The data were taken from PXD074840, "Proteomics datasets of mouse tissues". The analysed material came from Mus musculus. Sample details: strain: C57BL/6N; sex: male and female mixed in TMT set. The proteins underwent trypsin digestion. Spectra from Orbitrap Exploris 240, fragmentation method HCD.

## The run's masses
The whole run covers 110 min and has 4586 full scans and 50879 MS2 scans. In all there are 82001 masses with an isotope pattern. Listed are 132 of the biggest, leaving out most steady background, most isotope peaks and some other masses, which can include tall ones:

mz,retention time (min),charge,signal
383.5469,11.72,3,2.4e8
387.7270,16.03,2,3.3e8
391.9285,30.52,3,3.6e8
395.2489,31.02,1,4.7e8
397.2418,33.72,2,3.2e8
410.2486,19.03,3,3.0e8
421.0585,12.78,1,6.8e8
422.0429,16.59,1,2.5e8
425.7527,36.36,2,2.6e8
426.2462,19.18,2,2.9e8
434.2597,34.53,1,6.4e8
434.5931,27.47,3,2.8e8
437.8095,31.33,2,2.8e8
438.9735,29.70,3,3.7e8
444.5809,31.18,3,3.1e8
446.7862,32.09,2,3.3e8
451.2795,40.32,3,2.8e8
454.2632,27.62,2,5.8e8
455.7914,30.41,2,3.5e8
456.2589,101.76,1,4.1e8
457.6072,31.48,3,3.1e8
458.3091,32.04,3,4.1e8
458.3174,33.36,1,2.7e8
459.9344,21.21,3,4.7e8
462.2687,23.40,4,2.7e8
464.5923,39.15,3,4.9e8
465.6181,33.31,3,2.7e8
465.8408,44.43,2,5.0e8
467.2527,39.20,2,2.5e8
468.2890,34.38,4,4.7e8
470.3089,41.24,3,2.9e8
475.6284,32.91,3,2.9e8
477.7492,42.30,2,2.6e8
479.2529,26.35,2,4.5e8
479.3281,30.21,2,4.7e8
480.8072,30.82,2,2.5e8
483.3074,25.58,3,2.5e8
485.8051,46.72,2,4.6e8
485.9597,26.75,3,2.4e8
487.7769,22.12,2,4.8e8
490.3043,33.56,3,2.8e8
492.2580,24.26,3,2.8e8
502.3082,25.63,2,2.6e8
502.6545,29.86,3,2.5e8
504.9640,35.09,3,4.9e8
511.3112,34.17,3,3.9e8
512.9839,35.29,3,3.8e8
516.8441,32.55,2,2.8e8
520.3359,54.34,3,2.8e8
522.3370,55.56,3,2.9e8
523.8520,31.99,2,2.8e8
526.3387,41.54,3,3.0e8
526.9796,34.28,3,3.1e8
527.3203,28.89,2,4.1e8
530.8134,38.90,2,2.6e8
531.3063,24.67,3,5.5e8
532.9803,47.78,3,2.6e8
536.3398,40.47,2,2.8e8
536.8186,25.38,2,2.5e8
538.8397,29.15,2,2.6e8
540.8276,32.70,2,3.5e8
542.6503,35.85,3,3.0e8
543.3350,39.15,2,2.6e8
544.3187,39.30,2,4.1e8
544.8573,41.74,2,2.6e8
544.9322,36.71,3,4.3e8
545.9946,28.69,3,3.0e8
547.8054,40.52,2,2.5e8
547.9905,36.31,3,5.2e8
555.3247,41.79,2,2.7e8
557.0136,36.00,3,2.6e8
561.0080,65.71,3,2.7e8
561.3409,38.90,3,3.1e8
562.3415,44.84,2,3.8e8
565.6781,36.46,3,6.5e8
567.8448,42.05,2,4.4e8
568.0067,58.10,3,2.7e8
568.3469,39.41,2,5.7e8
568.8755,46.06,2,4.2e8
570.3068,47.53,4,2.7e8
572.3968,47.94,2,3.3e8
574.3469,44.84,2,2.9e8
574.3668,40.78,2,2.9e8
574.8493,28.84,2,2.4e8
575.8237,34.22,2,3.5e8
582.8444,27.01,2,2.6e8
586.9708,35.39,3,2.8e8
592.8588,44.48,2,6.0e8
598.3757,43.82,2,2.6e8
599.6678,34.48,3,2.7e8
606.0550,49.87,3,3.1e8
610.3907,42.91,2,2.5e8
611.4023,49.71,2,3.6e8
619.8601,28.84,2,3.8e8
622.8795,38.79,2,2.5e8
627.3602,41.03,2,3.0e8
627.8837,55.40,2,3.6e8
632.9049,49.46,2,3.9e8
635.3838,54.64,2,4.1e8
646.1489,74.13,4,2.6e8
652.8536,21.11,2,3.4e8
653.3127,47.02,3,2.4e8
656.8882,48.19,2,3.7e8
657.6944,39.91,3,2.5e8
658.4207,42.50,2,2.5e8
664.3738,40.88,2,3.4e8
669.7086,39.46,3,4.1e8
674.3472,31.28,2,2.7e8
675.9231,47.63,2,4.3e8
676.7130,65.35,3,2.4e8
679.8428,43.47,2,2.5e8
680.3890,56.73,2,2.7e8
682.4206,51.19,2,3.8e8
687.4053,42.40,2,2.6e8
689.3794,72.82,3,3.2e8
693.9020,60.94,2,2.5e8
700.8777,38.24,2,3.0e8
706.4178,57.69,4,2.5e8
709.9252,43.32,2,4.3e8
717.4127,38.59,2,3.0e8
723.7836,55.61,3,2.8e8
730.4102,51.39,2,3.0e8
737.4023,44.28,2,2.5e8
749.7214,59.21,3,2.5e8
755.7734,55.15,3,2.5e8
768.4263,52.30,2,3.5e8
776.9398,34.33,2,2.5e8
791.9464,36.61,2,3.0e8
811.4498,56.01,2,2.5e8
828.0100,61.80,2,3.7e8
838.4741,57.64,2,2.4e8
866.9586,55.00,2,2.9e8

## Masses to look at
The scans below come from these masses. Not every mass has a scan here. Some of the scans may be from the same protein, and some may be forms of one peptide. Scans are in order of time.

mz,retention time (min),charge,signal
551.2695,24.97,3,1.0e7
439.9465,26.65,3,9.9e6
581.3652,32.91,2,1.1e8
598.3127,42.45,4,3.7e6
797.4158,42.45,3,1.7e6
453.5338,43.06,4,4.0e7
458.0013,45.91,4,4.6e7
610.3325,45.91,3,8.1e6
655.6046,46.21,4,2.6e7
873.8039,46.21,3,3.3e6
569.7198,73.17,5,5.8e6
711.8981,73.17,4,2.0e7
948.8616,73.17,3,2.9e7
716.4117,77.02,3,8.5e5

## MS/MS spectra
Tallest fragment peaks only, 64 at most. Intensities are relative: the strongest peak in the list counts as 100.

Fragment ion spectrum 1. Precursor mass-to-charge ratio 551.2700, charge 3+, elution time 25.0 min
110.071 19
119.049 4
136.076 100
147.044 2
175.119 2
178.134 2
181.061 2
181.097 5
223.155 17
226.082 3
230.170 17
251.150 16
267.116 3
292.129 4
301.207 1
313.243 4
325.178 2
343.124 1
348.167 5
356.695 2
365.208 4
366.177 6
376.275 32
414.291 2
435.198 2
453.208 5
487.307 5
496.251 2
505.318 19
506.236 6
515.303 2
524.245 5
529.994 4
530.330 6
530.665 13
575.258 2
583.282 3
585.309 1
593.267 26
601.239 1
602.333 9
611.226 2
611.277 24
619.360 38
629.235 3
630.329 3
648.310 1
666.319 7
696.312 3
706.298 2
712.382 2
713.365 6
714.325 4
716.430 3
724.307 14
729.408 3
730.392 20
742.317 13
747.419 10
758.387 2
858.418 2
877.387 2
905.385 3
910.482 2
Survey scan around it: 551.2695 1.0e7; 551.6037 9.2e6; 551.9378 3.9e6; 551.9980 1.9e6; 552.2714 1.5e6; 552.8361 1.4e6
Marked peaks: {"y1": 376.275, "y2": 505.318, "y3": 619.360, "y4": 747.419, "y5": 910.482, "b2": 251.150, "b3": 366.177, "b4": 453.208, "b5": 524.245, "b6": 611.277, "b7": 742.317, "b8": 905.385, "y2-H2O": 487.307, "y3-NH3": 602.333, "y4-H2O": 729.408, "y4-NH3": 730.392, "y4-H2O 2+": 365.208, "b3-H2O": 348.167, "b4-H2O": 435.198, "b5-H2O": 506.236, "b6-H2O": 593.267, "b7-H2O": 724.307, "a2": 223.155, "a5": 496.251, "a6": 583.282, "a7": 714.325, "a8": 877.387, "internal YQ": 292.129, "Imm-H": 110.071, "Imm-Y": 136.076, "cleaved tag": 230.170}
Proposed peptides:
1) HIDSASMYQNEK(tmt) (0.99)
From: Estradiol 17 beta-dehydrogenase 5 (Akr1c6, P70694)

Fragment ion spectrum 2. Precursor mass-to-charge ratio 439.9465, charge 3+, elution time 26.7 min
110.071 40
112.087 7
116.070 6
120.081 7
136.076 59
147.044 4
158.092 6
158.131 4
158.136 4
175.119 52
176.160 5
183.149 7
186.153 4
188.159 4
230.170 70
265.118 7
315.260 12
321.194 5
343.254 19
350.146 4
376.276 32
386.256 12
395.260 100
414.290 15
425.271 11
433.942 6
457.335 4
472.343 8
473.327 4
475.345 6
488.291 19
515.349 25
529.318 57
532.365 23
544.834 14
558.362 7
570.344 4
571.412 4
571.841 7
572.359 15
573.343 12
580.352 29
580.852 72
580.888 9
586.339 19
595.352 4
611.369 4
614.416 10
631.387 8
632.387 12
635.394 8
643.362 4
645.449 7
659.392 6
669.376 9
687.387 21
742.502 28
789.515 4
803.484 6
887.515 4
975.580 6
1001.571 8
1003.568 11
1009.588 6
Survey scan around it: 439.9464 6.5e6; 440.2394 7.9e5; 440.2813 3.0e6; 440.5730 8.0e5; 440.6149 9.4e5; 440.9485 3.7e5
Marked peaks: {"y1": 175.119, "y5": 789.515, "y5 2+": 395.260, "y7": 975.580, "y7 2+": 488.291, "b1": 343.254, "b2": 414.290, "b3": 529.318, "b4": 586.339, "b5": 687.387, "b7 2+": 572.359, "y1-NH3": 158.092, "y2-NH3": 515.349, "y3-NH3": 614.416, "y5-H2O 2+": 386.256, "y6-NH3": 887.515, "b5-H2O": 669.376, "a1": 315.260, "a5": 659.392, "p-H2O 3+": 433.942, "internal VK(tmt)": 457.335, "Imm-R-NH3": 112.087, "cleaved tag": 230.170}
Proposed peptides:
1) (tmt)-IADGTVK(tmt)R (0.99)
From: Estradiol 17 beta-dehydrogenase 5 (Akr1c6, P70694)

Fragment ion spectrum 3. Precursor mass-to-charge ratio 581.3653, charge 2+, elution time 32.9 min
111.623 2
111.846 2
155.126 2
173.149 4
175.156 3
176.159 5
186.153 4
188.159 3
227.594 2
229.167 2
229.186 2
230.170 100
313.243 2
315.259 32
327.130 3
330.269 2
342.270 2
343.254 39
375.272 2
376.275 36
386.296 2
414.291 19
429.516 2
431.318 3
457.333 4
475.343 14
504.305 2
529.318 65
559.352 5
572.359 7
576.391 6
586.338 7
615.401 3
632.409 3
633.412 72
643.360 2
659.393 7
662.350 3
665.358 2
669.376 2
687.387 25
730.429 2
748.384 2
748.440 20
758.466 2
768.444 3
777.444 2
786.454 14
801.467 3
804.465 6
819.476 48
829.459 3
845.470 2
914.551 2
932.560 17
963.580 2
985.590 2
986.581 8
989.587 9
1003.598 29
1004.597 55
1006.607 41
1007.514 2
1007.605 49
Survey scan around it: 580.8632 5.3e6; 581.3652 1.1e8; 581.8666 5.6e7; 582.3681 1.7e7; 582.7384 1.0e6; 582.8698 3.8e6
Compared with scan 2, this peptide measures about 156.10 Da lighter. The peaks in common include scan 2's b1, b2, b3, b4 and b5. Shifted by that mass: scan 2's y5 to 633.412 (y4 here), y7 to 819.476 (y6 here).
Marked peaks: {"y1": 376.275, "y2": 475.343, "y3": 576.391, "y4": 633.412, "y5": 748.440, "y6": 819.476, "b1": 343.254, "b2": 414.291, "b3": 529.318, "b4": 586.338, "b5": 687.387, "b6": 786.454, "y2-H2O": 457.333, "y4-H2O": 615.401, "y5-H2O": 730.429, "y6-H2O": 801.467, "b5-H2O": 669.376, "b6-H2O": 768.444, "a1": 315.259, "a2": 386.296, "a5": 659.393, "p-H2O 2+": 572.359, "cleaved tag": 230.170}
Proposed peptides:
1) (tmt)-IADGTVK(tmt) (0.99)
From: Estradiol 17 beta-dehydrogenase 5 (Akr1c6, P70694)

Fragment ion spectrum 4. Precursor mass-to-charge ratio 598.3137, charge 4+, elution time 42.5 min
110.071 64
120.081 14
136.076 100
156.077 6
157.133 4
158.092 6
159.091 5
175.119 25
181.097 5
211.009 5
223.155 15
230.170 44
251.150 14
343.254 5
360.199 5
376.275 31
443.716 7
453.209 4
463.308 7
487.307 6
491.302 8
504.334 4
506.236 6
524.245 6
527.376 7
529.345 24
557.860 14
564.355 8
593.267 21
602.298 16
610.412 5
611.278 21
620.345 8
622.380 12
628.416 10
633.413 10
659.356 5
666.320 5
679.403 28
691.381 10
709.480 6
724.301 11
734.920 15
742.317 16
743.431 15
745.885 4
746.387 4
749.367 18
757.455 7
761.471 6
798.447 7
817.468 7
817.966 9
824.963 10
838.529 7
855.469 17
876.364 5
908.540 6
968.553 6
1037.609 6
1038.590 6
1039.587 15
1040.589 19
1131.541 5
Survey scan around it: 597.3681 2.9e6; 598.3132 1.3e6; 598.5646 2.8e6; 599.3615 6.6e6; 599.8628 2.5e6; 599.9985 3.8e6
Compared with scan 1, this peptide measures about 738.44 Da heavier. Shared peaks include scan 1's b2, b4, b5, b6 and b7.
Marked peaks: {"y1": 175.119, "y5": 529.345, "y6": 628.416, "y7": 757.455, "y8 2+": 557.860, "y9 2+": 622.380, "y10 2+": 679.403, "y11 2+": 743.431, "y12 2+": 824.963, "b2": 251.150, "b4": 453.209, "b5": 524.245, "b6": 611.278, "b7": 742.317, "y1-NH3": 158.092, "y11-NH3 2+": 734.920, "b5-H2O": 506.236, "b6-H2O": 593.267, "b7-H2O": 724.301, "a2": 223.155, "internal EK(tmt)": 487.307, "Imm-H": 110.071, "Imm-Y": 136.076, "cleaved tag": 230.170}
Proposed peptides:
1) HIDSASMYQNEK(tmt)EVGLAIR (0.99)
From: Estradiol 17 beta-dehydrogenase 5 (Akr1c6, P70694)

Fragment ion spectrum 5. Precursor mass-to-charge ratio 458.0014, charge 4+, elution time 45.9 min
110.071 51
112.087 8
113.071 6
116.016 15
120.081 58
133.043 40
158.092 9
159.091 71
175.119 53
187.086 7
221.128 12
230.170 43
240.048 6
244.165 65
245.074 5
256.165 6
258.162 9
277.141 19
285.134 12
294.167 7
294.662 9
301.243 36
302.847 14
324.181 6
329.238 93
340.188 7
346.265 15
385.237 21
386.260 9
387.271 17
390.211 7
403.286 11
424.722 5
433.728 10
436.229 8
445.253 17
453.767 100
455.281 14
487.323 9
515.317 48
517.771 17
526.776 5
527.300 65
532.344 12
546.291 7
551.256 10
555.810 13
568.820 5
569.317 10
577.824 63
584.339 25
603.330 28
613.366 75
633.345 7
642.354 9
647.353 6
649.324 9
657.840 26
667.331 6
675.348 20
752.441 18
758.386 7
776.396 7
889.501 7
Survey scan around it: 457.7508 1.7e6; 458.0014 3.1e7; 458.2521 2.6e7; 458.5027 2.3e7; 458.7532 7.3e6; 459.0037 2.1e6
Marked peaks: {"y1": 175.119, "y3": 387.271, "y5": 613.366, "y6 2+": 385.237, "y7 2+": 453.767, "y7 3+": 302.847, "y8 2+": 527.300, "y9 2+": 577.824, "y10 2+": 657.840, "b1": 329.238, "b2": 515.317, "b3": 675.348, "b4": 776.396, "y1-NH3": 158.092, "y6-NH3": 752.441, "y7-NH3": 889.501, "y7-NH3 2+": 445.253, "y9-H2O 2+": 568.820, "y9-NH3 2+": 569.317, "y10-NH3 2+": 649.324, "b4-H2O": 758.386, "a1": 301.243, "a2": 487.323, "a3": 647.353, "internal FH": 285.134, "internal HR": 294.167, "internal PEL": 340.188, "Imm-H": 110.071, "Imm-R-NH3": 112.087, "Imm-F": 120.081, "Imm-C(cam)": 133.043, "Imm-W": 159.091, "cleaved tag": 230.170}
Proposed peptides:
1) (tmt)-VWC(cam)TFHRPELVR (0.99)
From: Estradiol 17 beta-dehydrogenase 5 (Akr1c6, P70694)

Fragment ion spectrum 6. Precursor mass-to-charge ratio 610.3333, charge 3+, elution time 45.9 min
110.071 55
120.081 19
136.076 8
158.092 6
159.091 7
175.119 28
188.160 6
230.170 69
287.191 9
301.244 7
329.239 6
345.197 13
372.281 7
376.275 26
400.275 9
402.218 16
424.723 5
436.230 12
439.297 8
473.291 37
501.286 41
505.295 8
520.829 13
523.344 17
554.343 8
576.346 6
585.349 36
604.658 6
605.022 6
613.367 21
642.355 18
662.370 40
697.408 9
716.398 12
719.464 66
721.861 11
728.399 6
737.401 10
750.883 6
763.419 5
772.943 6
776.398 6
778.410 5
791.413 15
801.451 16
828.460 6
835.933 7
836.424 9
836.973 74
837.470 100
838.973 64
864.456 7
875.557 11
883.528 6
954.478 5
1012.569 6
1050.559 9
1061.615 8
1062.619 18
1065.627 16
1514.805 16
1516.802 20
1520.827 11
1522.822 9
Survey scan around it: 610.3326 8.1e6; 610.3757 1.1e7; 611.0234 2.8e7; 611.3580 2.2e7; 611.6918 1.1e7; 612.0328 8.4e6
Same neutral mass as scan 5, at another charge and at about the same time. Shared peaks include that scan's b1, b4, y1 and y5.
Marked peaks: {"y1": 175.119, "y5": 613.367, "y11 2+": 750.883, "b1": 329.239, "b4": 776.398, "b9 2+": 721.861, "b10 2+": 778.410, "y1-NH3": 158.092, "a1": 301.244, "p-NH3 3+": 604.658, "Imm-H": 110.071, "Imm-F": 120.081, "Imm-W": 159.091, "cleaved tag": 230.170}
Proposed peptides:
1) (tmt)-VWC(cam)TFHRPELVR (0.99)
From: Estradiol 17 beta-dehydrogenase 5 (Akr1c6, P70694)
Probable second peptide in the scan: (tmt)-DGVPVFK(tmt), 2+, precursor 610.38. Ions: y1 376.275, b2 402.218, b3 501.286, y2 523.344, b5 697.408, y4 719.464, y6 875.557

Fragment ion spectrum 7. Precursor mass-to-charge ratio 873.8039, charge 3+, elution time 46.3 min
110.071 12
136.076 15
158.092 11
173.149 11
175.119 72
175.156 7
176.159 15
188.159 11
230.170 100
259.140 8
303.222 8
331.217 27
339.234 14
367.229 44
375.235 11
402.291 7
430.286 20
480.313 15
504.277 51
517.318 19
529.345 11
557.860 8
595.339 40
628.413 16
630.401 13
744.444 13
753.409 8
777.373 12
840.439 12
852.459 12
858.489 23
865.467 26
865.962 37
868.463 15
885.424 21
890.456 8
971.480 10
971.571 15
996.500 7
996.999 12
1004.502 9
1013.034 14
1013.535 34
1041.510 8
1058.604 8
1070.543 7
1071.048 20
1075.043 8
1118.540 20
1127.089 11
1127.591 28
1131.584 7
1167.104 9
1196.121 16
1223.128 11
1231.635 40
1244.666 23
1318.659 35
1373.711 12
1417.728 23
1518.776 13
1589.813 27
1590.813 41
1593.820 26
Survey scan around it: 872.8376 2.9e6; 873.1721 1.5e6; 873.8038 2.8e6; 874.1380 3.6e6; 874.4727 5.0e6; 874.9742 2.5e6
Compared with scan 4, this peptide measures about 229.16 Da heavier. Shared peaks include that scan's y1, y5, y6 and y8 2+. Shifted by that mass: that scan's b2 to 480.313, b5 to 753.409, b6 to 840.439, b7 to 971.480.
Marked peaks: {"y1": 175.119, "y5": 529.345, "y6": 628.413, "y8 2+": 557.860, "y16 2+": 1013.034, "y17 2+": 1070.543, "y18 2+": 1127.089, "b1": 367.229, "b2": 480.313, "b3": 595.339, "b5": 753.409, "b6": 840.439, "b7": 971.480, "b13 2+": 996.500, "y1-NH3": 158.092, "a1": 339.234, "Imm-H": 110.071, "Imm-Y": 136.076, "cleaved tag": 230.170, "b13 2+ isotope": 996.999, "y18 2+ isotope": 1127.591}
Proposed peptides:
1) (tmt)-HIDSASMYQNEK(tmt)EVGLAIR (0.99)
From: Estradiol 17 beta-dehydrogenase 5 (Akr1c6, P70694)

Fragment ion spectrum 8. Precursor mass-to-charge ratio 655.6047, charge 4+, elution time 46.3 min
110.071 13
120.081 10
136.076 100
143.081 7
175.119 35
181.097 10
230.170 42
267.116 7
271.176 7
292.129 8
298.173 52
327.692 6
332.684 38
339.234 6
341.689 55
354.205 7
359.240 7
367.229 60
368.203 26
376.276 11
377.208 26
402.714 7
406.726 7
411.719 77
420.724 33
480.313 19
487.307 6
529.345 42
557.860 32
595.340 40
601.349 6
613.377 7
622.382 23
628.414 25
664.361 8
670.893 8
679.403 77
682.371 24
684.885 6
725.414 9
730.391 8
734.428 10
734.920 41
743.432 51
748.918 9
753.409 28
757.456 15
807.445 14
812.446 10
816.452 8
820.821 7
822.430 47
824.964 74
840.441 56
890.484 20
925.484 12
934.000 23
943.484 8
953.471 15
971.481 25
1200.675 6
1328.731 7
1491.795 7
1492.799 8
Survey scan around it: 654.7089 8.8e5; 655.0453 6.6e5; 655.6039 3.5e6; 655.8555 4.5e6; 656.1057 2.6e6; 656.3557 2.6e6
The same neutral mass as scan 7, in a different charge state and at about the same time. Shared peaks include scan 7's b3, b5, b6, b7, y1, y5, y6 and y8 2+.
Marked peaks: {"y1": 175.119, "y3": 359.240, "y5": 529.345, "y6": 628.414, "y7": 757.456, "y8 2+": 557.860, "y9 2+": 622.382, "y10 2+": 679.403, "y11 2+": 743.432, "y12 2+": 824.964, "y13 2+": 890.484, "y14 2+": 934.000, "b1": 367.229, "b2": 480.313, "b3": 595.340, "b3 2+": 298.173, "b4": 682.371, "b4 2+": 341.689, "b5": 753.409, "b5 2+": 377.208, "b6": 840.441, "b6 2+": 420.724, "b7": 971.481, "y2-NH3": 271.176, "y9-H2O 2+": 613.377, "y10-NH3 2+": 670.893, "y11-H2O 2+": 734.428, "y11-NH3 2+": 734.920, "y12-NH3 2+": 816.452, "y14-NH3 2+": 925.484, "b4-H2O": 664.361, "b4-H2O 2+": 332.684, "b5-H2O 2+": 368.203, "b6-H2O": 822.430, "b6-H2O 2+": 411.719, "b7-H2O": 953.471, "a1": 339.234, "a5": 725.414, "a6": 812.446, "a7": 943.484, "internal YQ": 292.129, "internal EK(tmt)": 487.307, "internal NEK(tmt)": 601.349, "internal NEK(tmt)E": 730.391, "Imm-H": 110.071, "Imm-Y": 136.076, "cleaved tag": 230.170}
Proposed peptides:
1) (tmt)-HIDSASMYQNEK(tmt)EVGLAIR (0.99)
From: Estradiol 17 beta-dehydrogenase 5 (Akr1c6, P70694)

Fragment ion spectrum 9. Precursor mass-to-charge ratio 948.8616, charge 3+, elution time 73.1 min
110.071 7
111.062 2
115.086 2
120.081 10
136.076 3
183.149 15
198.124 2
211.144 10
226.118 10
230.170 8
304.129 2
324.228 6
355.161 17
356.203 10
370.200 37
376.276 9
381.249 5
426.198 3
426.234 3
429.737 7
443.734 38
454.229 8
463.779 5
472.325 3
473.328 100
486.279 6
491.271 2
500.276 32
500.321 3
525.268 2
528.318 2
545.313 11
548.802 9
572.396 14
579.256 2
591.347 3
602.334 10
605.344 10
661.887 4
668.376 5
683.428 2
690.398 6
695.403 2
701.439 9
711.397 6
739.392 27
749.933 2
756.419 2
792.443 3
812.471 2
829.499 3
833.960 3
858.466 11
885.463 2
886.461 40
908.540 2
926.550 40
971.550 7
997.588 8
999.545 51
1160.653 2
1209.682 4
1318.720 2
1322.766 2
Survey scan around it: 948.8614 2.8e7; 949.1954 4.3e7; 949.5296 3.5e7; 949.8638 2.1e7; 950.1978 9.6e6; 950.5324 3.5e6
Marked peaks: {"y1": 376.276, "y2": 473.328, "y3": 572.396, "y4": 701.439, "y5": 829.499, "y6": 926.550, "y6 2+": 463.779, "y7": 997.588, "y8": 1160.653, "y10": 1318.720, "b3": 545.313, "b4": 602.334, "b5": 739.392, "b5 2+": 370.200, "b6": 886.461, "b6 2+": 443.734, "b7": 999.545, "b7 2+": 500.276, "b8 2+": 548.802, "b9": 1209.682, "b9 2+": 605.344, "b10": 1322.766, "b10 2+": 661.887, "b11 2+": 690.398, "b13 2+": 792.443, "y4-H2O": 683.428, "y5-NH3": 812.471, "y6-H2O": 908.540, "y16-NH3 2+": 971.550, "b7-H2O 2+": 491.271, "b14-H2O 2+": 833.960, "a5": 711.397, "a6": 858.466, "internal IP-CO": 183.149, "internal PQ-CO": 198.124, "internal IP": 211.144, "internal PQ": 226.118, "internal IPI": 324.228, "internal PQE": 355.161, "internal PILG": 381.249, "internal APQE": 426.198, "internal PQEV": 454.229, "internal PILGF": 528.318, "Imm-H": 110.071, "Imm-F": 120.081, "Imm-Y": 136.076, "cleaved tag": 230.170}
Proposed peptides:
1) (tmt)-LSDGHFIPILGFGTYAPQEVPK(tmt) (0.99)
From: Estradiol 17 beta-dehydrogenase 5 (Akr1c6, P70694)

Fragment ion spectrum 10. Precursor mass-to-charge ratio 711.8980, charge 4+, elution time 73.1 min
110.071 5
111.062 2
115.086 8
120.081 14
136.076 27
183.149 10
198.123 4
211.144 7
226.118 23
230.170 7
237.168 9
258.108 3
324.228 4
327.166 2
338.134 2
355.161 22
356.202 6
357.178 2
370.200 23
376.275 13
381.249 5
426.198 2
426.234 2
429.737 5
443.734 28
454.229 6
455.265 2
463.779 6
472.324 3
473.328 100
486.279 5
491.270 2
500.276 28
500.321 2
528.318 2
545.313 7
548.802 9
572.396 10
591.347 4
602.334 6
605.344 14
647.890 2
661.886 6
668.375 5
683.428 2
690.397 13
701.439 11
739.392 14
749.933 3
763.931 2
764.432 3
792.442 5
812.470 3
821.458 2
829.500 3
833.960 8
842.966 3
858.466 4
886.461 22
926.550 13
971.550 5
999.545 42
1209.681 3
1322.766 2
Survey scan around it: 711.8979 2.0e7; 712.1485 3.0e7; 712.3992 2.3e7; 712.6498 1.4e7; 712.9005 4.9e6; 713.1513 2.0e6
The same neutral mass as scan 9, at another charge and at about the same time. Recurring here: that scan's b13 2+, y1, y2, y3, y4, y5, y6 and y6 2+.
Marked peaks: {"y1": 376.275, "y2": 473.328, "y2 2+": 237.168, "y3": 572.396, "y4": 701.439, "y5": 829.500, "y6": 926.550, "y6 2+": 463.779, "b3": 545.313, "b4": 602.334, "b5": 739.392, "b5 2+": 370.200, "b6": 886.461, "b6 2+": 443.734, "b7": 999.545, "b7 2+": 500.276, "b8 2+": 548.802, "b9": 1209.681, "b9 2+": 605.344, "b10": 1322.766, "b10 2+": 661.886, "b11 2+": 690.397, "b12 2+": 763.931, "b13 2+": 792.442, "b14 2+": 842.966, "y4-H2O": 683.428, "y5-NH3": 812.470, "y6-NH3 2+": 455.265, "y16-NH3 2+": 971.550, "b7-H2O 2+": 491.270, "b14-H2O 2+": 833.960, "a6": 858.466, "internal IP-CO": 183.149, "internal PQ-CO": 198.123, "internal IP": 211.144, "internal PQ": 226.118, "internal QE": 258.108, "internal IPI": 324.228, "internal PQE": 355.161, "internal QEV": 357.178, "internal PILG": 381.249, "internal APQE": 426.198, "internal PQEV": 454.229, "internal PILGF": 528.318, "Imm-H": 110.071, "Imm-F": 120.081, "Imm-Y": 136.076, "cleaved tag": 230.170, "b12 2+ isotope": 764.432}
Proposed peptides:
1) (tmt)-LSDGHFIPILGFGTYAPQEVPK(tmt) (0.99)
From: Estradiol 17 beta-dehydrogenase 5 (Akr1c6, P70694)

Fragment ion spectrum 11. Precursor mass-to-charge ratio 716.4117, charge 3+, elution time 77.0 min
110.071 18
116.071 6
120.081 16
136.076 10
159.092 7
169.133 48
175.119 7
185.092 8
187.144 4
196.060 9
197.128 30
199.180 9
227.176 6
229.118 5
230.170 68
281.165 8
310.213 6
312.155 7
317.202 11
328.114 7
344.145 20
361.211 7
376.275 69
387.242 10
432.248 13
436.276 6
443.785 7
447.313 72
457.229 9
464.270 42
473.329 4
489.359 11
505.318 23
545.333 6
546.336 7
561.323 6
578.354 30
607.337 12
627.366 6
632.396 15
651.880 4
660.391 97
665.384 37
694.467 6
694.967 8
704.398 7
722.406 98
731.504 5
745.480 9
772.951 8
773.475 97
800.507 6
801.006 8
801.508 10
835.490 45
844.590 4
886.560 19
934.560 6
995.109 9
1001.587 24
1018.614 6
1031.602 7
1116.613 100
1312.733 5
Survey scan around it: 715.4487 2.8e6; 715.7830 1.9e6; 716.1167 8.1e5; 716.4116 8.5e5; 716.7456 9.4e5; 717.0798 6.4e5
Marked peaks: {"y1": 376.275, "y2": 447.313, "y3": 578.354, "y4": 665.384, "y5": 722.406, "y6": 835.490, "y7": 934.560, "y8": 1031.602, "b1": 317.202, "b2": 464.270, "b3": 561.323, "b4": 660.391, "b5": 773.475, "b6": 886.560, "b7": 1001.587, "b8": 1116.613, "b10": 1312.733, "y3-NH3 2+": 281.165, "y5-H2O": 704.398, "a2": 436.276, "a4": 632.396, "a5": 745.480, "internal PV-CO": 169.133, "internal PV": 197.128, "internal LL-CO": 199.180, "internal LL": 227.176, "internal LD": 229.118, "internal PVL": 310.213, "internal DPV": 312.155, "internal DDP": 328.114, "internal LDD": 344.145, "internal LLDD": 457.229, "Imm-F": 120.081, "cleaved tag": 230.170}
Proposed peptides:
1) (tmt)-SFPVLLDDPVLGSMAK(tmt) (0.99)
From: a variant or close relative of Estradiol 17 beta-dehydrogenase 5 (Akr1c6, P70694)

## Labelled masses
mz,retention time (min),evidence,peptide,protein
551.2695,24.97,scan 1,HIDSASMYQNEK(tmt),Akr1c6
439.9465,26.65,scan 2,(tmt)-IADGTVK(tmt)R,Akr1c6
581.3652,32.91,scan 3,(tmt)-IADGTVK(tmt),Akr1c6
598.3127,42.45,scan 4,HIDSASMYQNEK(tmt)EVGLAIR,Akr1c6
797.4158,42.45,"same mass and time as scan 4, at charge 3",HIDSASMYQNEK(tmt)EVGLAIR,Akr1c6
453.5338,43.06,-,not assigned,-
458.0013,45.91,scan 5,(tmt)-VWC(cam)TFHRPELVR,Akr1c6
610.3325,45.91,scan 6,(tmt)-VWC(cam)TFHRPELVR,Akr1c6
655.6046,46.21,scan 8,(tmt)-HIDSASMYQNEK(tmt)EVGLAIR,Akr1c6
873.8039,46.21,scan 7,(tmt)-HIDSASMYQNEK(tmt)EVGLAIR,Akr1c6
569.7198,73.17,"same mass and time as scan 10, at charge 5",(tmt)-LSDGHFIPILGFGTYAPQEVPK(tmt),Akr1c6
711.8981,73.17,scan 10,(tmt)-LSDGHFIPILGFGTYAPQEVPK(tmt),Akr1c6
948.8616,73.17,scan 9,(tmt)-LSDGHFIPILGFGTYAPQEVPK(tmt),Akr1c6
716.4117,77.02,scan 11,(tmt)-SFPVLLDDPVLGSMAK(tmt),a variant or close relative of Akr1c6

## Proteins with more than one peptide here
- Scans 1, 2, 3, 4, 5, 6, 7, 8, 9, 10 and 11: 7 peptides of Estradiol 17 beta-dehydrogenase 5 (Akr1c6, P70694) or of its close relatives.